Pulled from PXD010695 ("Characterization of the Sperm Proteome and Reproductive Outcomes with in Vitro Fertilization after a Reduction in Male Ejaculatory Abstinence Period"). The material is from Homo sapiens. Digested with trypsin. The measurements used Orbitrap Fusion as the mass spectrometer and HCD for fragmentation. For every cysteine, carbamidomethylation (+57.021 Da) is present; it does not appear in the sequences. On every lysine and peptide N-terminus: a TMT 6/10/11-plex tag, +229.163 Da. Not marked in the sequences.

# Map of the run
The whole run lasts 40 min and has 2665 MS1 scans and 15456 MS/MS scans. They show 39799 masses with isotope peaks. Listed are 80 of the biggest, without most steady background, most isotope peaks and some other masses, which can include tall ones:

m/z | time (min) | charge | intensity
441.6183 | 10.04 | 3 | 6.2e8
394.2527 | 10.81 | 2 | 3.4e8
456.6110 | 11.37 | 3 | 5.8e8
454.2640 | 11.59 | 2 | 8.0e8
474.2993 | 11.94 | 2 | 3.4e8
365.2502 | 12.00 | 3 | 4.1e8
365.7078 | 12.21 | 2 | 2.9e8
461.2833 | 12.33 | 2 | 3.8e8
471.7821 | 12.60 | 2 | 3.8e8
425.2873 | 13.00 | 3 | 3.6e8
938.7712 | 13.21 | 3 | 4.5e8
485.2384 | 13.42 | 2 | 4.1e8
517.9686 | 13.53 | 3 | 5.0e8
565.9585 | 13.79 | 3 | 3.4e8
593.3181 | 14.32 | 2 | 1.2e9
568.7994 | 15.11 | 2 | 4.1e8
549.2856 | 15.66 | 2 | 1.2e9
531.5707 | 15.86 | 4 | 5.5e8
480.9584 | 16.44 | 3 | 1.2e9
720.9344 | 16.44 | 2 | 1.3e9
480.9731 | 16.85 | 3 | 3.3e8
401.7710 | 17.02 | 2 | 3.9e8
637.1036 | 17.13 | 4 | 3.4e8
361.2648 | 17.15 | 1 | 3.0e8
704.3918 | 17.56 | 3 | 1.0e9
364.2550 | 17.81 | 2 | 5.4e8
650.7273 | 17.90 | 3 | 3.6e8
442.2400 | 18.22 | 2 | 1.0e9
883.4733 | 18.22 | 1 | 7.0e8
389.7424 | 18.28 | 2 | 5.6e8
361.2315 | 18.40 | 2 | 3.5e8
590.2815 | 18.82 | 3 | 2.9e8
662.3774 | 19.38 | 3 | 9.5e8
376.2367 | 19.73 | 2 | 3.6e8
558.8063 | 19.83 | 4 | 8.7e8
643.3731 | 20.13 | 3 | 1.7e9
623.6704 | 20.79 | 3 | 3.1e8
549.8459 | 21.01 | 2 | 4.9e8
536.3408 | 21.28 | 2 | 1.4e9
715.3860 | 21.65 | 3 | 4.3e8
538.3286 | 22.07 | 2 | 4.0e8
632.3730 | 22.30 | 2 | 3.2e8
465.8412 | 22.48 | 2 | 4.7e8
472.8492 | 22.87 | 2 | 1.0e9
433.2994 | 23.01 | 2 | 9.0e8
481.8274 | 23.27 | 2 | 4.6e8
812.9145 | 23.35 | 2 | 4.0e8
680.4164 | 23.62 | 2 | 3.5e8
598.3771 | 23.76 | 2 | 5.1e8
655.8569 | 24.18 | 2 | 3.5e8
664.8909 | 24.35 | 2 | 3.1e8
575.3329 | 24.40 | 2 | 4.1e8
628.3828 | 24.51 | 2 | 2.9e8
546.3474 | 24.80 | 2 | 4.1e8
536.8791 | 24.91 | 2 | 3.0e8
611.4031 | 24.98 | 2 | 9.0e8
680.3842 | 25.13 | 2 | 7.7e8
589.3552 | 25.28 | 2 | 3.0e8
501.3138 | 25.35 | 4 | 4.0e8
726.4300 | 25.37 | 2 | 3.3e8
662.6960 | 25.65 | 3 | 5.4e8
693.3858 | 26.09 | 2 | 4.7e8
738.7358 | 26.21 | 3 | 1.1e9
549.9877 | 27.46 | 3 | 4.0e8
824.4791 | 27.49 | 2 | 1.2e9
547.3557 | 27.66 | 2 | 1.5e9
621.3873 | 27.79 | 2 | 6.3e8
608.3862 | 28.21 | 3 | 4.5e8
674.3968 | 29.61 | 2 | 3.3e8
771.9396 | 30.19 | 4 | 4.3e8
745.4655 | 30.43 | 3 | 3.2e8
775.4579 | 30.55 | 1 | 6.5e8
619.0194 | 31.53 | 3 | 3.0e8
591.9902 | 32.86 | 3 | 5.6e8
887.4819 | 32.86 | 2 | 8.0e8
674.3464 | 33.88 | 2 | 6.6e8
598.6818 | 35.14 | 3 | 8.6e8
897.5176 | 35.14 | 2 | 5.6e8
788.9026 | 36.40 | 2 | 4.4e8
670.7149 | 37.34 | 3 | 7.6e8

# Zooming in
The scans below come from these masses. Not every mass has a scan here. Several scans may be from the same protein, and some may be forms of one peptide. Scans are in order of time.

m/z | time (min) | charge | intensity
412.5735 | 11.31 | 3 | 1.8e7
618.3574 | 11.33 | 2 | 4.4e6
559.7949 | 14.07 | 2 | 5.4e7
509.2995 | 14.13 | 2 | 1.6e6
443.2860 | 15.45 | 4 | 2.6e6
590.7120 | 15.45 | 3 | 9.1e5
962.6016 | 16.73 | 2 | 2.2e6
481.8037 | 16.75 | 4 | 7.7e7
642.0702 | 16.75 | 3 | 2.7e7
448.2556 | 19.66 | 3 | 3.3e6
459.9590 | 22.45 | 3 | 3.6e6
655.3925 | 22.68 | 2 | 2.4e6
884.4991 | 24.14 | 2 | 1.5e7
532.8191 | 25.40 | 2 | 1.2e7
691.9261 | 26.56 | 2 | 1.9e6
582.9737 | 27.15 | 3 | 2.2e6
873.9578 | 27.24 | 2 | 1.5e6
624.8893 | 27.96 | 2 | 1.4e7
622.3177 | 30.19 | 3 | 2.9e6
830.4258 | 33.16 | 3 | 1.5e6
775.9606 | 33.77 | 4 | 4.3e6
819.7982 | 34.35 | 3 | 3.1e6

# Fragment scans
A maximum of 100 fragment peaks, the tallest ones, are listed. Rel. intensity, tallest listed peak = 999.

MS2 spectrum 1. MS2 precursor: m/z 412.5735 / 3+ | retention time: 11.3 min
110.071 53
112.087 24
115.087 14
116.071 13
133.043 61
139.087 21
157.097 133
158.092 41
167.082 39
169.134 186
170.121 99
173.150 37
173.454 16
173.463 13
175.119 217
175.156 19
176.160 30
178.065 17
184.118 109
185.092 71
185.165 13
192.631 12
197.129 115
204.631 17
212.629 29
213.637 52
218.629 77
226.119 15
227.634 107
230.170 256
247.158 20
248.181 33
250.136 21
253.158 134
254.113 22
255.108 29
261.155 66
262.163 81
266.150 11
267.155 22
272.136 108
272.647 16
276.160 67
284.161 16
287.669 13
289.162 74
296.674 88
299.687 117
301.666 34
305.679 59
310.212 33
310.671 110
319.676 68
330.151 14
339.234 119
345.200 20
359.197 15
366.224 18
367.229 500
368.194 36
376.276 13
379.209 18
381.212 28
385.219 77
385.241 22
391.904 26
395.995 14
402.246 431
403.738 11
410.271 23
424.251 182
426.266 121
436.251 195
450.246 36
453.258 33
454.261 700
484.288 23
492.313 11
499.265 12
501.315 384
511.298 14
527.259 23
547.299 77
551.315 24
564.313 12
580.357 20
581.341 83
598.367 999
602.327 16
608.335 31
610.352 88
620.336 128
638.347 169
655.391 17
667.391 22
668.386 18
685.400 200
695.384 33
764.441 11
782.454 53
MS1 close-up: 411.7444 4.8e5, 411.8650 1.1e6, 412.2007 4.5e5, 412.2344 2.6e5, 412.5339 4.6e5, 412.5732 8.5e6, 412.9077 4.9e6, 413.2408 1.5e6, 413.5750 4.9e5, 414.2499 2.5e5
What each peak is:
175.12: y_1 +R
289.16: y_2 +N
402.25: y_3 +L
501.32: y_4 +V
598.37: y_5 +P
299.69: y_5++
685.40: y_6 +S
782.45: y_7 +P
367.23: b_1 +H
184.12: b_1++
454.26: b_2 +S
227.63: b_2++
551.32: b_3 +P
276.16: b_3++
638.35: b_4 +S
319.68: b_4++
158.09: y_1-NH3
272.14: y_2-NH3
385.22: y_3-NH3
484.29: y_4-NH3
581.34: y_5-NH3
667.39: y_6-H2O
764.44: y_7-H2O
436.25: b_2-H2O
218.63: b_2-H2O++
267.16: b_3-H2O++
620.34: b_4-H2O
310.67: b_4-H2O++
359.20: b_5-H2O++
339.23: a_1
426.27: a_2
610.35: a_4
157.10: int(SP-CO)
167.08: int(SP-H2O)
169.13: int(PV-CO)
185.09: int(SP)
197.13: int(PV)
266.15: int(SPV-H2O)
284.16: int(SPV)
310.21: int(PVL)
381.21: int(PSPV)
110.07: immonium H
112.09: immonium R-NH3
230.17: whole tag
First choice: HSPSPVLNR
Reliability: 0.99
Source protein: Spermatogenesis-associated protein 6 (SPATA6, Q9NWH7)

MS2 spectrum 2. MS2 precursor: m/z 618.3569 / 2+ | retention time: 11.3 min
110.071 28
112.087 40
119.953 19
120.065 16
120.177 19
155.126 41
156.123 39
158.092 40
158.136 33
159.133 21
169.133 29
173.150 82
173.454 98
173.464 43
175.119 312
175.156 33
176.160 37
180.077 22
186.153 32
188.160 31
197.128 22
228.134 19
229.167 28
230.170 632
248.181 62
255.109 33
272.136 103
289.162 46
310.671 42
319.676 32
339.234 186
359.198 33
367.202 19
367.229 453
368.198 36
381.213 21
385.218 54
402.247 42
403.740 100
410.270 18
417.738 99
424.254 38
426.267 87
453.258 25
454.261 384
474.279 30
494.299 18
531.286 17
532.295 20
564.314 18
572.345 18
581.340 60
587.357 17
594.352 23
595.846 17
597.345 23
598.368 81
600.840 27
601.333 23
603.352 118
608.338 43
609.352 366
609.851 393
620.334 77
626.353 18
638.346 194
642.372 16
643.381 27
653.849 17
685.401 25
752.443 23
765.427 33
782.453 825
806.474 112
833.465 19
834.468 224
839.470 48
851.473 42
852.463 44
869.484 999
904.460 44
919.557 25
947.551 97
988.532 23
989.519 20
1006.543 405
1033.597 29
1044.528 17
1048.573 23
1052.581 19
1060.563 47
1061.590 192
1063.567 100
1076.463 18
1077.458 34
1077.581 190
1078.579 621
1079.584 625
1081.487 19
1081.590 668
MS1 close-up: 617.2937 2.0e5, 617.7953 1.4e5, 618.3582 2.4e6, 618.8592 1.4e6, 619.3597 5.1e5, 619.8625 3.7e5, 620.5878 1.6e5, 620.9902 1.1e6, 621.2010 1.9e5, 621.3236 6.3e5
The same neutral mass as scan 1, at another charge and at about the same time. Shared peaks include that scan's b_4, b_4++, y_1, y_2, y_3, y_5, y_6 and y_7.
What each peak is:
175.12: y_1 +R
289.16: y_2 +N
402.25: y_3 +L
598.37: y_5 +PV
685.40: y_6 +S
782.45: y_7 +P
869.48: y_8 +S
367.23: b_1 +H
454.26: b_2 +S
638.35: b_4 +PS
319.68: b_4++
834.47: b_6 +PV
417.74: b_6++
947.55: b_7 +L
474.28: b_7++
1061.59: b_8 +N
158.09: y_1-NH3
272.14: y_2-NH3
385.22: y_3-NH3
581.34: y_5-NH3
765.43: y_7-NH3
851.47: y_8-H2O
852.46: y_8-NH3
620.33: b_4-H2O
310.67: b_4-H2O++
359.20: b_5-H2O++
339.23: a_1
426.27: a_2
806.47: a_6
919.56: a_7
1033.60: a_8
609.35: precursor-H2O++
169.13: int(PV-CO)
197.13: int(PV)
228.13: int(LN)
381.21: int(PSPV)
424.25: int(PVLN)
494.30: int(PSPVL)
608.34: int(PSPVLN)
110.07: immonium H
112.09: immonium R-NH3
230.17: whole tag
609.85: precursor-H2O++ isotope
First choice: HSPSPVLNR
Reliability: 0.99
Source protein: Spermatogenesis-associated protein 6 (SPATA6, Q9NWH7)

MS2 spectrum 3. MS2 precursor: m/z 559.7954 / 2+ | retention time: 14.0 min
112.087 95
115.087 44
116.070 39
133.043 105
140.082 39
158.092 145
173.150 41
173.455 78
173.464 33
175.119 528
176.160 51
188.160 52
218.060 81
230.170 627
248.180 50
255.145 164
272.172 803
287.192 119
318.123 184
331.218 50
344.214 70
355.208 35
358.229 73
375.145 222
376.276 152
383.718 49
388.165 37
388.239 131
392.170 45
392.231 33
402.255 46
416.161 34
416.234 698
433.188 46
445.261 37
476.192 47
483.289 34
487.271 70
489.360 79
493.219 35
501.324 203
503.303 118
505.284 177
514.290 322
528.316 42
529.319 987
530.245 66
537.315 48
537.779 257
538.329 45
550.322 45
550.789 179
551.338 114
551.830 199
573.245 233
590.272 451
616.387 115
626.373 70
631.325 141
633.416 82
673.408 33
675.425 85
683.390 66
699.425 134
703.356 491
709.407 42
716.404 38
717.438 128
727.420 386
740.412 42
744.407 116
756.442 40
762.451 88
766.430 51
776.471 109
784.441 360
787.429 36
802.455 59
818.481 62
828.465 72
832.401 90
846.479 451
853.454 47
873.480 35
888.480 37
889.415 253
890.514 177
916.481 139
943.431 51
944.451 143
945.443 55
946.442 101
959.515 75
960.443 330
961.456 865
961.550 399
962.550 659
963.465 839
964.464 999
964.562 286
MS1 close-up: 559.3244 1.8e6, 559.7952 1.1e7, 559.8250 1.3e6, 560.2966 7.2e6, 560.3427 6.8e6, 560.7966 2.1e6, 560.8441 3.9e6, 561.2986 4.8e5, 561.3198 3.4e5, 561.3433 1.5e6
What each peak is:
175.12: y_1 +R
392.17: y_3 +GC
493.22: y_4 +T
590.27: y_5 +P
703.36: y_6 +L
832.40: y_7 +E
287.19: b_1 +G
416.23: b_2 +E
529.32: b_3 +L
626.37: b_4 +P
727.42: b_5 +T
784.44: b_6 +G
158.09: y_1-NH3
318.12: y_2-NH3
375.15: y_3-NH3
476.19: y_4-NH3
573.25: y_5-NH3
709.41: b_5-H2O
766.43: b_6-H2O
388.24: a_2
501.32: a_3
699.43: a_5
756.44: a_6
550.79: precursor-H2O++
416.16: int(PTGC)
112.09: immonium R-NH3
133.04: immonium C(cam)
230.17: whole tag
First choice: GELPTGCR
Reliability: 0.99
Source protein: Isoform 7 of Outer dense fiber protein 2 (ODF2, Q5BJF6-7)

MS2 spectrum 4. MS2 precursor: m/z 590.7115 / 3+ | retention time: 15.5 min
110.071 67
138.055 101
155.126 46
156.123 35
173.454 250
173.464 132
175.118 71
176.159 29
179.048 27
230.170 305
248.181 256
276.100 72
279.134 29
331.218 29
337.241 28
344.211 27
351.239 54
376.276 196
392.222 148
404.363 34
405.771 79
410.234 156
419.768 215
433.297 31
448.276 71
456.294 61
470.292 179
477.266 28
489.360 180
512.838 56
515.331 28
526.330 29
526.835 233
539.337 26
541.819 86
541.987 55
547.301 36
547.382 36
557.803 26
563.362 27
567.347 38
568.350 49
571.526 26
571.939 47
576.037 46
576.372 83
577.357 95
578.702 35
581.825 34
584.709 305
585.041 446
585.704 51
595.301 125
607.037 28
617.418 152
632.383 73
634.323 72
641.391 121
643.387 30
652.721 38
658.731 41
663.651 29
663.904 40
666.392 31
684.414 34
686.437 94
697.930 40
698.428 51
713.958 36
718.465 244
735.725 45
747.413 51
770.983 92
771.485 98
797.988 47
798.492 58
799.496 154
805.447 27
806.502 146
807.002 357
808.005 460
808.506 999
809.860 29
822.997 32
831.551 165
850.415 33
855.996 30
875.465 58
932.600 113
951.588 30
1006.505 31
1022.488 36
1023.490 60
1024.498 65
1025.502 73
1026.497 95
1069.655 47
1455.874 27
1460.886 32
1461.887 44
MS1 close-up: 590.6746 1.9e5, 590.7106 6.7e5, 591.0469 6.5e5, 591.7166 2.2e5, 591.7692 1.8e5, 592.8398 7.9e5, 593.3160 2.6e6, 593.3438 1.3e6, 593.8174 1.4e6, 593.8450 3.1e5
What each peak is:
376.28: y_1 +K
489.36: y_2 +I
617.42: y_3 +Q
718.47: y_4 +T
831.55: y_5 +L
932.60: y_6 +T
1069.66: y_7 +H
713.96: y_8++ +K
344.21: b_1 +N
351.24: b_2++ +K
419.77: b_3++ +H
470.29: b_4++ +T
526.84: b_5++ +L
577.36: b_6++ +T
641.39: b_7++ +Q
697.93: b_8++ +I
526.33: y_7-H2O++
568.35: b_6-H2O++
632.38: b_7-H2O++
584.71: precursor-H2O+++
585.04: precursor-NH3+++
110.07: immonium H
230.17: whole tag
698.43: b_8++ isotope
First choice: NKHTLTQIK
Reliability: 0.99
Source protein: T-complex protein 1 subunit zeta (CCT6A, P40227)

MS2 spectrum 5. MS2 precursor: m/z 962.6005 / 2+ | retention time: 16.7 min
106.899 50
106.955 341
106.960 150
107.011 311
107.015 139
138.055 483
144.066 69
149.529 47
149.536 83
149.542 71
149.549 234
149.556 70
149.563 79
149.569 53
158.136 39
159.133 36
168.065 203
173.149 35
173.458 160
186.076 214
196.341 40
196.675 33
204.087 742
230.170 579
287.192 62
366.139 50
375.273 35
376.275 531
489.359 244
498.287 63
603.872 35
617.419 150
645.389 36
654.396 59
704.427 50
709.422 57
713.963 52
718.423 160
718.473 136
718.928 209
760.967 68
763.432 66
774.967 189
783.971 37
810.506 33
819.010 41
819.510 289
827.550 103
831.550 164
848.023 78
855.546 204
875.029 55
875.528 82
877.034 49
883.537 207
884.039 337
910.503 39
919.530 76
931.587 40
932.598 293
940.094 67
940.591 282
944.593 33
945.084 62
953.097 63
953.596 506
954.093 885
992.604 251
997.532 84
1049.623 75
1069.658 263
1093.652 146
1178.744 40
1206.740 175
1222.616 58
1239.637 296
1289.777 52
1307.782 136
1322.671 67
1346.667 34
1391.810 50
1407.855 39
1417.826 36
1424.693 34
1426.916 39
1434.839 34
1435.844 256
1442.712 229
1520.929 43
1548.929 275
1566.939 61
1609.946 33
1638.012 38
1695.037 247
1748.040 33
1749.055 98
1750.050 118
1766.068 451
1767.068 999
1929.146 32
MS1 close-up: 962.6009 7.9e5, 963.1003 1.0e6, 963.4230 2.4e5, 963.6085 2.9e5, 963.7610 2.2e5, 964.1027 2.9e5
Against scan 4, the neutral mass is about 154.07 Da heavier. Shared peaks include that scan's y_1, y_2, y_3, y_4, y_5, y_6, y_7 and y_8++. Moved by the same mass, divided by the ion's charge: that scan's b_1 to 498.29 (b_3 here), b_5++ to 603.87 (b_7++ here), b_6++ to 654.40 (b_8++ here), b_7++ to 718.42 (b_9++ here), b_8++ to 774.97 (b_10++ here).
What each peak is:
376.28: y_1 +K
489.36: y_2 +I
617.42: y_3 +Q
718.47: y_4 +T
831.55: y_5 +L
932.60: y_6 +T
1069.66: y_7 +H
1426.92: y_8 +K
713.96: y_8++
1638.01: y_10 +PN
819.51: y_10++
287.19: b_1 +G
498.29: b_3 +PN
855.55: b_4 +K
992.60: b_5 +H
1093.65: b_6 +T
1206.74: b_7 +L
603.87: b_7++
1307.78: b_8 +T
654.40: b_8++
1435.84: b_9 +Q
718.42: b_9++
1548.93: b_10 +I
774.97: b_10++
810.51: y_10-H2O++
1289.78: b_8-H2O
645.39: b_8-H2O++
1417.83: b_9-H2O
709.42: b_9-H2O++
827.55: a_4
1178.74: a_7
1407.86: a_9
1520.93: a_10
953.60: precursor-H2O++
954.09: precursor-NH3++
230.17: whole tag
718.93: b_9++ isotope
First choice: GPNKHTLTQIK
Reliability: 0.99
Source protein: T-complex protein 1 subunit zeta (CCT6A, P40227)

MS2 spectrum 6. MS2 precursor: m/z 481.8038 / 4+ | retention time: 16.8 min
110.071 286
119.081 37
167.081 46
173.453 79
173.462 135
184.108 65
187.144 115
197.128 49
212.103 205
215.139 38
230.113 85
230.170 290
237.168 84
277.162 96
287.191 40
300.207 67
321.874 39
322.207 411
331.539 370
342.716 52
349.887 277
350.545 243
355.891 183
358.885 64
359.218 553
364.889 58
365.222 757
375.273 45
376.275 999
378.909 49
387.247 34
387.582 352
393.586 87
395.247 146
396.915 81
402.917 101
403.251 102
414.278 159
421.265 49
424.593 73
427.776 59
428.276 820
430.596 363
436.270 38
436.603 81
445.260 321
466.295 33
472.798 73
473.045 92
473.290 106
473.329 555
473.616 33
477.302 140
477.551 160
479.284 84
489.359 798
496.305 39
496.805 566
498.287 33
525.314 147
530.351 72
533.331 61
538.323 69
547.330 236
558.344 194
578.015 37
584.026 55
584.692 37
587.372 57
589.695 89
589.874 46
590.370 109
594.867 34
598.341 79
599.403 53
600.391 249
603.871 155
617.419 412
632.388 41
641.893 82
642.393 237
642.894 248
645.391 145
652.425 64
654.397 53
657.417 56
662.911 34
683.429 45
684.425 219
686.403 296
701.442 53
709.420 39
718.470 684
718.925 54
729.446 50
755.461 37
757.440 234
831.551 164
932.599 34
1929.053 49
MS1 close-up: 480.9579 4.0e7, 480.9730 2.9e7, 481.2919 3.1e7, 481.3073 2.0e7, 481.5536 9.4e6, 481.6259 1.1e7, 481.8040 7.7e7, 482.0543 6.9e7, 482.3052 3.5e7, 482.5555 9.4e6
The same neutral mass as scan 5, in a different charge state and at about the same time. Shared peaks include scan 5's b_7++, b_8++, y_1, y_2, y_3, y_4, y_5 and y_6.
What each peak is:
376.28: y_1 +K
489.36: y_2 +I
617.42: y_3 +Q
718.47: y_4 +T
831.55: y_5 +L
932.60: y_6 +T
287.19: b_1 +G
498.29: b_3 +PN
428.28: b_4++ +K
496.81: b_5++ +H
331.54: b_5+++
547.33: b_6++ +T
365.22: b_6+++
603.87: b_7++ +L
402.92: b_7+++
654.40: b_8++ +T
436.60: b_8+++
479.28: b_9+++ +Q
600.39: y_3-NH3
701.44: y_4-NH3
538.32: b_6-H2O++
594.87: b_7-H2O++
645.39: b_8-H2O++
709.42: b_9-H2O++
477.30: precursor-H2O++++
477.55: precursor-NH3++++
184.11: int(PN-CO)
187.14: int(TL-CO)
197.13: int(TL-H2O)
212.10: int(PN)
215.14: int(TL)
230.11: int(TQ)
110.07: immonium H
230.17: whole tag
403.25: b_7+++ isotope
First choice: GPNKHTLTQIK
Reliability: 0.99
Source protein: T-complex protein 1 subunit zeta (CCT6A, P40227)
Likely co-fragmented peptide: SQIQAPNPK (3+), giving b_2 445.26, y_2 473.33, b_3 558.34, y_3 587.37, y_4 684.43, b_4 686.40, y_5 755.46, b_5 757.44

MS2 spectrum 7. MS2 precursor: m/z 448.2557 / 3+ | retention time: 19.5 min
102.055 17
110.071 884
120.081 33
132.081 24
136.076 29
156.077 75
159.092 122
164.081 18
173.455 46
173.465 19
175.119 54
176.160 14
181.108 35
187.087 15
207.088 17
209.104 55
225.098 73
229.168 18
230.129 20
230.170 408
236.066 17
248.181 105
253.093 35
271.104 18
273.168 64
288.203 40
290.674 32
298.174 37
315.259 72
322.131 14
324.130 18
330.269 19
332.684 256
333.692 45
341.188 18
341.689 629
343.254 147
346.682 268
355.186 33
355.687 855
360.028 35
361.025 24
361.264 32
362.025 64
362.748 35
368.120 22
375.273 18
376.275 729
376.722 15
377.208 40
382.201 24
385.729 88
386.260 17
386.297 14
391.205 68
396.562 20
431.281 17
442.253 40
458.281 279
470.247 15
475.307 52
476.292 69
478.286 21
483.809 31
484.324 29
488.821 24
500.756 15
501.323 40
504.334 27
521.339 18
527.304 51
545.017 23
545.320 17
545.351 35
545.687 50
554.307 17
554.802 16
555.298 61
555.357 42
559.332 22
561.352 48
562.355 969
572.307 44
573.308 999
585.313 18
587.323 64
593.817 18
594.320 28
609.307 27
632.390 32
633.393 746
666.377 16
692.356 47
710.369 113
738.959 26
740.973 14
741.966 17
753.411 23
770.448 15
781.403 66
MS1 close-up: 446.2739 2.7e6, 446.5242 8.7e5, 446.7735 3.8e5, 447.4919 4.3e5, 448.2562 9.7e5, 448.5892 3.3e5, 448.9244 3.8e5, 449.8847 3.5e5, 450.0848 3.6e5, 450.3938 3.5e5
What each peak is: none
First choice: unassigned

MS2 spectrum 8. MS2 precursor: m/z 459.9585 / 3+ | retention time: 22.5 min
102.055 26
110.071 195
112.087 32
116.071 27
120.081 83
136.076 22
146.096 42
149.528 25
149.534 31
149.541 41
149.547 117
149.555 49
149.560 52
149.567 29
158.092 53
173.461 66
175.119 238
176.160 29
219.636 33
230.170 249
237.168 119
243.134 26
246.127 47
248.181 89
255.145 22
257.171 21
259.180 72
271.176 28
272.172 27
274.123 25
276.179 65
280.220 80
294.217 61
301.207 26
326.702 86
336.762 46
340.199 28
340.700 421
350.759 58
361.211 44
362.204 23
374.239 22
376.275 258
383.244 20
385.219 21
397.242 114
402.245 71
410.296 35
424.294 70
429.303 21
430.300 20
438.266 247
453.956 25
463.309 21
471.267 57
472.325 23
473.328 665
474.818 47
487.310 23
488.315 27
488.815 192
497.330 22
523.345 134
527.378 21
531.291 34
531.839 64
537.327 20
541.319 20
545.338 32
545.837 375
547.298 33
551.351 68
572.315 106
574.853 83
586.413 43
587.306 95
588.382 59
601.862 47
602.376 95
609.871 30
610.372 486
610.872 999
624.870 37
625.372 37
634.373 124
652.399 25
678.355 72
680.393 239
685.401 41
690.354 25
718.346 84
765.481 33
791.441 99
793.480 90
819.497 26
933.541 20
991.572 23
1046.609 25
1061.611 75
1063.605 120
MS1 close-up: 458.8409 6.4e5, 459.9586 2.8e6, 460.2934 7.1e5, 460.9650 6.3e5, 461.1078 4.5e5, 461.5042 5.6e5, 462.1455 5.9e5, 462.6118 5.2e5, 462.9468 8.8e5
What each peak is:
175.12: y_1 +R
402.25: y_3 +NL
531.29: y_4 +E
678.36: y_5 +F
791.44: y_6 +L
294.22: b_1++ +K
350.76: b_2++ +L
424.29: b_3++ +F
488.82: b_4++ +E
545.84: b_5++ +N
602.38: b_6++ +L
158.09: y_1-NH3
271.18: y_2-NH3
385.22: y_3-NH3
537.33: b_5-NH3++
453.96: precursor-H2O+++
102.06: immonium E
112.09: immonium R-NH3
120.08: immonium F
230.17: whole tag
First choice: KLFENLR
Reliability: 0.99
Source protein: Phosphopentomutase (PGM2, Q96G03)

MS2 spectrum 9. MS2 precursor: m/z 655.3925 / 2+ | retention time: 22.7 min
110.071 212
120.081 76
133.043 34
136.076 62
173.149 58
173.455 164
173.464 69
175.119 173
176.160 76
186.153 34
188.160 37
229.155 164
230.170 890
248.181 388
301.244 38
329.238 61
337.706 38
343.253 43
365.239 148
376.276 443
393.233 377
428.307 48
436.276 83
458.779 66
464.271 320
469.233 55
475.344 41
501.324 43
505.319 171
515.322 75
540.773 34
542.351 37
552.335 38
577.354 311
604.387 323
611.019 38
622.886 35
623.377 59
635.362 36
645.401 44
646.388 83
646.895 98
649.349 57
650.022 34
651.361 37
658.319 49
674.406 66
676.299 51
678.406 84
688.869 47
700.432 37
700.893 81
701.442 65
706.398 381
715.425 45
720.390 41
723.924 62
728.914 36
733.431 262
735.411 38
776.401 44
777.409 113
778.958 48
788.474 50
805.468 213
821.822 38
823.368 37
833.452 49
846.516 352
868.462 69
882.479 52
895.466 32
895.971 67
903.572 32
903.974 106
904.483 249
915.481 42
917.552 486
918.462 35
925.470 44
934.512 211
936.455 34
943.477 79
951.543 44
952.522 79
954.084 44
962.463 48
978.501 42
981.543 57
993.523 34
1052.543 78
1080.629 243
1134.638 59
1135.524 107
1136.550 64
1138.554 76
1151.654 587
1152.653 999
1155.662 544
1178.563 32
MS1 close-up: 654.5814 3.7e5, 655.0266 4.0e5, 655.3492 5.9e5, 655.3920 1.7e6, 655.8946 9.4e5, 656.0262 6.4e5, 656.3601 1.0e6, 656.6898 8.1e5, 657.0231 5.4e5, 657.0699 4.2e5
What each peak is:
376.28: y_1 +K
604.39: y_3 +DL
733.43: y_4 +E
846.52: y_5 +I
917.55: y_6 +A
393.23: b_1 +Y
464.27: b_2 +A
577.35: b_3 +I
706.40: b_4 +E
934.51: b_6 +DL
715.43: y_4-H2O
365.24: a_1
436.28: a_2
678.41: a_4
646.39: precursor-H2O++
136.08: immonium Y
230.17: whole tag
646.90: precursor-H2O++ isotope
First choice: YAIEDLK
Reliability: 0.80
Runners-up: other [0.20]
Source protein: Nesprin-1 (SYNE1, Q8NF91), if the peptide is right

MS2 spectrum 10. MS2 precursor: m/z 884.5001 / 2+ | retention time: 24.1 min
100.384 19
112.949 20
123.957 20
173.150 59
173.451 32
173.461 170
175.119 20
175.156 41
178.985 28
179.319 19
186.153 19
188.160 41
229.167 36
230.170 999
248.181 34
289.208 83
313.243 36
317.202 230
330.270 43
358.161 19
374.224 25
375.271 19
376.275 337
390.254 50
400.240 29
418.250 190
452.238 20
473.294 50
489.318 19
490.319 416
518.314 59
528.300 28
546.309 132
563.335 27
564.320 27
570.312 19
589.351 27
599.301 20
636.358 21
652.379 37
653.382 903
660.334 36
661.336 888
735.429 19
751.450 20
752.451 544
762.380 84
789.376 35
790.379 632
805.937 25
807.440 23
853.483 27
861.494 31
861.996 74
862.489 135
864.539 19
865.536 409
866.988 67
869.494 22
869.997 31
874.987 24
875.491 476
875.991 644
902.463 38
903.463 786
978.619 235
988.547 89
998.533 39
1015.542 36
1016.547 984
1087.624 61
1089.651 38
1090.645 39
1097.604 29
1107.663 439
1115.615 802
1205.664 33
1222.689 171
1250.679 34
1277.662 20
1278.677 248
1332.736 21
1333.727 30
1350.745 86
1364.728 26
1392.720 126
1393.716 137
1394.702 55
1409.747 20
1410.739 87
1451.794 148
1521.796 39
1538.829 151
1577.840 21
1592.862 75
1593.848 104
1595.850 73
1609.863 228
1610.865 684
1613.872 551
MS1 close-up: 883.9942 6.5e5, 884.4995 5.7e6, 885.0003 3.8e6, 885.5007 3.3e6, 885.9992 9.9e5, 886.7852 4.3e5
What each peak is: none
First choice: no reliable match

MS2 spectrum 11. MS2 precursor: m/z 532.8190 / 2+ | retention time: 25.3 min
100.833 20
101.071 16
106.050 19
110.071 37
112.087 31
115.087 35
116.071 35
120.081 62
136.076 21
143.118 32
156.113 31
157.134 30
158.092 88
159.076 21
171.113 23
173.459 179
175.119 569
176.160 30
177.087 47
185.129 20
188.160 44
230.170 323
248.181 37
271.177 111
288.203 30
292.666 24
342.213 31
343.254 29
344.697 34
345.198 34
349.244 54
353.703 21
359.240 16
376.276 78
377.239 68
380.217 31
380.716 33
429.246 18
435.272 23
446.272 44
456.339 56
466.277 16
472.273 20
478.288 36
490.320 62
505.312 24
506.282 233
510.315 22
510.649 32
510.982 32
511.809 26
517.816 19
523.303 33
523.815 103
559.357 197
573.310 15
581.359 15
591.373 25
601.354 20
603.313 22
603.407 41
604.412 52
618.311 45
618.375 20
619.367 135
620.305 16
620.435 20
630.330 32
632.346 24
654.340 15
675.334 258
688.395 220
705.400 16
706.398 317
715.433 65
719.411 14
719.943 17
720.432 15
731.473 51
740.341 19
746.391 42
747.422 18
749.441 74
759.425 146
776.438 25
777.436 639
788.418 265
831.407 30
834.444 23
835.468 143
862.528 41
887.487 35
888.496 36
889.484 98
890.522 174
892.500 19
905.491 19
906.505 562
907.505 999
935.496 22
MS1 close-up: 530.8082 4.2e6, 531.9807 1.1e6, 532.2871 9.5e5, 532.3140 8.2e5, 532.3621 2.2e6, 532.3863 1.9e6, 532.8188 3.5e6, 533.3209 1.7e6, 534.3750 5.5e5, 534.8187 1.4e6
What each peak is:
175.12: y_1 +R
288.20: y_2 +I
359.24: y_3 +A
446.27: y_4 +S
559.36: y_5 +I
688.40: y_6 +E
377.24: b_1 +F
506.28: b_2 +E
619.37: b_3 +I
706.40: b_4 +S
777.44: b_5 +A
890.52: b_6 +I
158.09: y_1-NH3
271.18: y_2-NH3
342.21: y_3-NH3
429.25: y_4-NH3
601.35: b_3-H2O
759.43: b_5-H2O
349.24: a_1
478.29: a_2
591.37: a_3
749.44: a_5
862.53: a_6
523.82: precursor-H2O++
157.13: int(AI-CO)
159.08: int(SA)
185.13: int(AI)
112.09: immonium R-NH3
120.08: immonium F
230.17: whole tag
First choice: FEISAIR
Reliability: 0.99
Source protein: Phosphopentomutase (PGM2, Q96G03)

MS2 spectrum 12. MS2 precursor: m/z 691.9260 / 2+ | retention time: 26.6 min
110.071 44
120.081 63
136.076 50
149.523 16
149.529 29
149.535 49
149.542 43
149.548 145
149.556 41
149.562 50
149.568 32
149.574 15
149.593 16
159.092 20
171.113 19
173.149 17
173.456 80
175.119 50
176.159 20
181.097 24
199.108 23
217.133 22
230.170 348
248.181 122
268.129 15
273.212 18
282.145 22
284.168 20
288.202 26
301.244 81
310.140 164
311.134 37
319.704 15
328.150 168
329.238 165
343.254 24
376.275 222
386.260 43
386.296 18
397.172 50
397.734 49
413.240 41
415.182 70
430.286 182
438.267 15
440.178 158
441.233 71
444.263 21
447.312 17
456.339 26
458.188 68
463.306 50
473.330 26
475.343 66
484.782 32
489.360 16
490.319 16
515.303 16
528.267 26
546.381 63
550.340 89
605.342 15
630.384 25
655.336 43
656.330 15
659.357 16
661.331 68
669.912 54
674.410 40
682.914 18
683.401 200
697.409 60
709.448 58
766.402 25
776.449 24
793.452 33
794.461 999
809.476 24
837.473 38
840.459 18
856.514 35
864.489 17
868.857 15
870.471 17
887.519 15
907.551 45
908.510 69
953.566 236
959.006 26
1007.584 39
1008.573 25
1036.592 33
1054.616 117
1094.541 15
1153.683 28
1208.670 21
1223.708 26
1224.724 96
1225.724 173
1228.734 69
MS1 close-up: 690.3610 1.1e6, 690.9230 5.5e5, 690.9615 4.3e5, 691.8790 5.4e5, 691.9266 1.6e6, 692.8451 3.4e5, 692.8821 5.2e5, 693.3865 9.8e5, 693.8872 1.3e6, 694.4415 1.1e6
What each peak is:
376.28: y_1 +K
475.34: y_2 +V
546.38: y_3 +A
709.45: y_4 +Y
856.51: y_5 +F
953.57: y_6 +P
1054.62: y_7 +T
329.24: b_1 +V
430.29: b_2 +T
674.41: b_4 +PF
837.47: b_5 +Y
908.51: b_6 +A
1007.58: b_7 +V
301.24: a_1
809.48: a_5
682.91: precursor-H2O++
120.08: immonium F
136.08: immonium Y
230.17: whole tag
First choice: VTPFYAVK
Reliability: 0.99
Source protein: Ornithine decarboxylase (ODC1, P11926)

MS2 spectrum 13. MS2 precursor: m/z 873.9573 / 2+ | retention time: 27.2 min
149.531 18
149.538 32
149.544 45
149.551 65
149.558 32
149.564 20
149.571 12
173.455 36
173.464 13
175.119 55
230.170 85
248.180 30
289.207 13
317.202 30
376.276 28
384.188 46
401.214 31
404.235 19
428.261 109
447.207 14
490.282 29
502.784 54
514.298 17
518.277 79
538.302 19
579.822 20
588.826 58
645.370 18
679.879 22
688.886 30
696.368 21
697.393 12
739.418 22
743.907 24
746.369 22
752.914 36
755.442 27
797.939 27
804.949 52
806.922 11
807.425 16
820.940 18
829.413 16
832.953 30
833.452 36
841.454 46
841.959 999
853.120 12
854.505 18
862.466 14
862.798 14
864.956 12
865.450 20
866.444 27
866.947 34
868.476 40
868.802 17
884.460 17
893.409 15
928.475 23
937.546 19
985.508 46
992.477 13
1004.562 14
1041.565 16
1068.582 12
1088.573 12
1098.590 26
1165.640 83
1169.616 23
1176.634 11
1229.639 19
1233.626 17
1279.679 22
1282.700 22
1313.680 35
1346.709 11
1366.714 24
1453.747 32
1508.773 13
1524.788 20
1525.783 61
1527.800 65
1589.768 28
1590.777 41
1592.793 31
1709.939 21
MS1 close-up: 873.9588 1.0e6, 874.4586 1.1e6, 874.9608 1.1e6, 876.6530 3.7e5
What each peak is:
175.12: y_1 +R
401.21: y_3 +PE
514.30: y_4 +L
755.44: y_6 +LQ
854.51: y_7 +V
1229.64: y_10 +PMM[+15.9949]
317.20: b_1 +S
404.24: b_2 +S
518.28: b_3 +N
746.37: b_5 +PM
893.41: b_6 +M[+15.9949]
992.48: b_7 +V
1233.63: b_9 +LQ
1346.71: b_10 +L
384.19: y_3-NH3
937.55: y_8-CH4SO
1068.58: y_9-CH4SO
1165.64: y_10-CH4SO
1279.68: y_11-CH4SO
1366.71: y_12-CH4SO
829.41: b_6-CH4SO
928.48: b_7-CH4SO
1041.57: b_8-CH4SO
1169.62: b_9-CH4SO
1282.70: b_10-CH4SO
289.21: a_1
490.28: a_3
841.96: precursor-CH4SO++
864.96: precursor-H2O++
865.45: precursor-NH3++
230.17: whole tag
First choice: SSNPMM[+15.9949]VLQLPER
Reliability: 0.85
Runners-up: SSNPM[+15.9949]MVLQLPER [0.05]
Source protein: mRNA export factor RAE1 (RAE1, P78406)

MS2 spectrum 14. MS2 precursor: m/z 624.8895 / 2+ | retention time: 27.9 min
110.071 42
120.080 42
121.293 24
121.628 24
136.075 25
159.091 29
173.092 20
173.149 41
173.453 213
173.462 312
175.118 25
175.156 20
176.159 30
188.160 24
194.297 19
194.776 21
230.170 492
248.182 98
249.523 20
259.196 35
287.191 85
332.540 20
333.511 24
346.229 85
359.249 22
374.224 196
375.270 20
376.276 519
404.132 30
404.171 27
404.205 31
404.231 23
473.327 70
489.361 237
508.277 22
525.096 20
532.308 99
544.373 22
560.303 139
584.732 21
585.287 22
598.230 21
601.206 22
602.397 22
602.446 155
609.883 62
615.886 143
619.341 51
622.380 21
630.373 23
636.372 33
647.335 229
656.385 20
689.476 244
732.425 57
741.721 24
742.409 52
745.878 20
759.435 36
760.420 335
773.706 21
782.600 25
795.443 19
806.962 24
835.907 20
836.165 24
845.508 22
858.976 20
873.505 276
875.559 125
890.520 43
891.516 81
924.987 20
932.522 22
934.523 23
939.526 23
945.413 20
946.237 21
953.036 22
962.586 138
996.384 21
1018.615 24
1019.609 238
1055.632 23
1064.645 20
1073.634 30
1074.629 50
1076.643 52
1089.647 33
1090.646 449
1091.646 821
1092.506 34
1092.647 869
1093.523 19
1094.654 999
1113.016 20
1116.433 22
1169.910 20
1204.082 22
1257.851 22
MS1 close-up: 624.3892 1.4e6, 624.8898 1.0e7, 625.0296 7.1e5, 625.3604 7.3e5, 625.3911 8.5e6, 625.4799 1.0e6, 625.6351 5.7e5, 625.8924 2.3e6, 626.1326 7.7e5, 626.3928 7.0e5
What each peak is:
376.28: y_1 +K
489.36: y_2 +L
602.45: y_3 +L
689.48: y_4 +S
875.56: y_5 +W
962.59: y_6 +S
287.19: b_1 +G
374.22: b_2 +S
560.30: b_3 +W
647.34: b_4 +S
760.42: b_5 +L
873.51: b_6 +L
359.25: y_1-NH3
742.41: b_5-H2O
259.20: a_1
346.23: a_2
532.31: a_3
619.34: a_4
732.43: a_5
845.51: a_6
615.89: precursor-H2O++
159.09: immonium W
230.17: whole tag
First choice: GSWSLLK
Reliability: 0.99
Source protein: Izumo sperm-egg fusion protein 1 (IZUMO1, Q8IYV9)

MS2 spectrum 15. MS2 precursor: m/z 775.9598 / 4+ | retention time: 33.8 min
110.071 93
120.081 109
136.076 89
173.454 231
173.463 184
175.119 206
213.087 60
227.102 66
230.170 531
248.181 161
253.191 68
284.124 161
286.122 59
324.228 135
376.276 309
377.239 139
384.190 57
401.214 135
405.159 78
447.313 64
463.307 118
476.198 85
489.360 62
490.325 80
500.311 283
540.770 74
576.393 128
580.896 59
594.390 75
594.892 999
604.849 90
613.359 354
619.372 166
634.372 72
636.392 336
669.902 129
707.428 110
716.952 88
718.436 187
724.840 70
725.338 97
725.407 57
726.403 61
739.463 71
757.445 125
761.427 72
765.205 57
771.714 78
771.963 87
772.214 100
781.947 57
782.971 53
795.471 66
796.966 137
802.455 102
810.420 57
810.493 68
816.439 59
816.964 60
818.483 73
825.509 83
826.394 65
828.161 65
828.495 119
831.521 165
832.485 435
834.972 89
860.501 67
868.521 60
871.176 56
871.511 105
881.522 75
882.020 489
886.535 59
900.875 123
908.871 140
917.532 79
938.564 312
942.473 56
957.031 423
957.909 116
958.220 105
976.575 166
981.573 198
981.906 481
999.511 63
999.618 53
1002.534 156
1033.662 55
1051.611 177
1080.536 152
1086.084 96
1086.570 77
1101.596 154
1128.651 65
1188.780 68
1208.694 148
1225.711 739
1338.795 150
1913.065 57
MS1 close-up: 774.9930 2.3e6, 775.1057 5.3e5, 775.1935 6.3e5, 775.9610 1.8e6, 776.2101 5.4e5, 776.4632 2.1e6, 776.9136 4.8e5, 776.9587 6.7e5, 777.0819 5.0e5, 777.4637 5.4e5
What each peak is:
175.12: y_1 +R
401.21: y_3 +PE
886.54: y_5 +QK
999.62: y_6 +I
500.31: y_6++
1128.65: y_7 +E
1225.71: y_8 +P
613.36: y_8++
1338.80: y_9 +L
669.90: y_9++
834.97: y_12++ +CAV
1913.07: y_14 +PF
957.03: y_14++
757.45: y_15+++ +K
828.16: y_17+++ +VI
871.18: y_18+++ +E
908.87: y_19+++ +L
377.24: b_1 +F
490.33: b_2 +L
619.37: b_3 +E
718.44: b_4 +V
831.52: b_5 +I
1188.78: b_6 +K
594.89: b_6++
716.95: b_8++ +PF
796.97: b_9++ +C
832.49: b_10++ +A
882.02: b_11++ +V
938.56: b_12++ +L
1051.61: b_14++ +PE
900.88: b_17+++ +IQK
384.19: y_3-NH3
868.52: y_5-H2O
1208.69: y_8-NH3
604.85: y_8-NH3++
771.71: precursor-NH3++++
227.10: int(PE)
405.16: int(PFC)
476.20: int(PFCA)
825.51: int(PEIQK)
120.08: immonium F
230.17: whole tag
771.96: precursor-NH3++++ isotope
772.21: precursor-NH3++++ 2nd isotope
828.50: y_17+++ isotope
871.51: y_18+++ isotope
First choice: FLEVIKPFCAVLPEIQKPER
Reliability: 0.99
Source protein: Protein transport protein Sec61 subunit alpha isoform 2 (SEC61A2, Q9H9S3)

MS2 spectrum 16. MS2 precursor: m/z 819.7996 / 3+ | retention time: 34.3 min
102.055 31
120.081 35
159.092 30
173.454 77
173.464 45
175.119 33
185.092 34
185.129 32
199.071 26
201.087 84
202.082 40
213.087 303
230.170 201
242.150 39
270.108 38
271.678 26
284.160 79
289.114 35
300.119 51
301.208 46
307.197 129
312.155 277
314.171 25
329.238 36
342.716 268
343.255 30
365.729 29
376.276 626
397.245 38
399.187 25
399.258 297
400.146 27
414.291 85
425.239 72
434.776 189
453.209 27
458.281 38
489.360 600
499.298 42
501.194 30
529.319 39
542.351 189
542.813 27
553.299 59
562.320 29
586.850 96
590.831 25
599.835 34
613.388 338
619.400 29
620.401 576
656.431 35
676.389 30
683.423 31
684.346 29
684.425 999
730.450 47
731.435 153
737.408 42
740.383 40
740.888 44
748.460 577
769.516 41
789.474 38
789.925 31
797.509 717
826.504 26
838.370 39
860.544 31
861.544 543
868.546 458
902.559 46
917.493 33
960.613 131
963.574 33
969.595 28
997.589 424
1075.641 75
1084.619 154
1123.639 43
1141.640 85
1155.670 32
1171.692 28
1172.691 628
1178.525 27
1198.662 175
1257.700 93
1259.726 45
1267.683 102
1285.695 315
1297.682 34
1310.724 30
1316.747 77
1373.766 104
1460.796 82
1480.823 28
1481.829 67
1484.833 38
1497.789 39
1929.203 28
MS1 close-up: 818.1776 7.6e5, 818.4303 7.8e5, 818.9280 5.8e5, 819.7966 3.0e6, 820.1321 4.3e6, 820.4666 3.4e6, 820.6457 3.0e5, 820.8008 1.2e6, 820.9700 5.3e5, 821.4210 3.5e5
What each peak is:
376.28: y_1 +K
489.36: y_2 +L
620.40: y_3 +M
748.46: y_4 +Q
861.54: y_5 +L
960.61: y_6 +V
1075.64: y_7 +D
1172.69: y_8 +P
586.85: y_8++
1259.73: y_9 +S
1316.75: y_10 +G
1373.77: y_11 +G
1460.80: y_12 +S
301.21: b_1 +A
414.29: b_2 +L
542.35: b_3 +Q
613.39: b_4 +A
684.43: b_5 +A
797.51: b_6 +L
868.55: b_7 +A
997.59: b_8 +E
1084.62: b_9 +S
1141.64: b_10 +G
1198.66: b_11 +G
1285.70: b_12 +S
1497.79: b_14 +PD
730.45: y_4-H2O
731.44: y_4-NH3
529.32: y_7-H2O++
1155.67: y_8-NH3
1123.64: b_10-H2O
1267.68: b_12-H2O
656.43: a_5
769.52: a_6
969.60: a_8
1257.70: a_12
185.09: int(SP)
185.13: int(AL)
201.09: int(AE)
202.08: int(SGG)
213.09: int(PD)
242.15: int(LQ)
289.11: int(SGGS)
300.12: int(SPD)
312.16: int(PDV)
314.17: int(LAE)
399.19: int(SPDV)
425.24: int(PDVL)
553.30: int(PDVLQ)
102.06: immonium E
230.17: whole tag
First choice: ALQAALAESGGSPDVLQMLK
Reliability: 0.99
Source protein: Tumor necrosis factor receptor type 1-associated DEATH domain protein (TRADD, Q15628)

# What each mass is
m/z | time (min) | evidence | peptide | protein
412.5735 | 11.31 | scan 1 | HSPSPVLNR | SPATA6
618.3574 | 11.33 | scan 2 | HSPSPVLNR | SPATA6
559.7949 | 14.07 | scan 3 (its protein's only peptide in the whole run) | GELPTGCR | ODF2 (rests on one peptide)
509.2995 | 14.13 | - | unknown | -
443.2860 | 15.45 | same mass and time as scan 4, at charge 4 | NKHTLTQIK | CCT6A
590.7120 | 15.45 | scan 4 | NKHTLTQIK | CCT6A
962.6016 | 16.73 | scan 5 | GPNKHTLTQIK | CCT6A
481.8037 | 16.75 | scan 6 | GPNKHTLTQIK | CCT6A
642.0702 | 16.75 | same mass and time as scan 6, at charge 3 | GPNKHTLTQIK | CCT6A
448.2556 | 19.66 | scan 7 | unknown | -
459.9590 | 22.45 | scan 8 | KLFENLR | PGM2
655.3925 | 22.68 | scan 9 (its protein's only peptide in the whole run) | YAIEDLK (uncertain) | SYNE1, if the peptide is right (rests on one peptide)
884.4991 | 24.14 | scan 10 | unknown | -
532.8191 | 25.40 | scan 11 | FEISAIR | PGM2
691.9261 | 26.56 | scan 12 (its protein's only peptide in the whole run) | VTPFYAVK | ODC1 (rests on one peptide)
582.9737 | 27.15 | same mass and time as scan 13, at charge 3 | SSNPMM[+15.9949]VLQLPER (site uncertain) | RAE1
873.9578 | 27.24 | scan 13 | SSNPMM[+15.9949]VLQLPER (site uncertain) | RAE1
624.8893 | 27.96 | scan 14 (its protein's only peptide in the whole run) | GSWSLLK | IZUMO1 (rests on one peptide)
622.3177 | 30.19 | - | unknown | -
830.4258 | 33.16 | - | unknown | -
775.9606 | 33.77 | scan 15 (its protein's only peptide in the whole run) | FLEVIKPFCAVLPEIQKPER | SEC61A2 (rests on one peptide)
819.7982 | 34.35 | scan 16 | ALQAALAESGGSPDVLQMLK | TRADD

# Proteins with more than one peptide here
- Scans 4, 5 and 6: 2 peptides of T-complex protein 1 subunit zeta (CCT6A, P40227). These scans cover residues 378-388 of its 531 residues.
- Scans 8 and 11: 2 peptides of Phosphopentomutase (PGM2, Q96G03). These scans cover residues 492-498 and 513-519 of its 612 residues.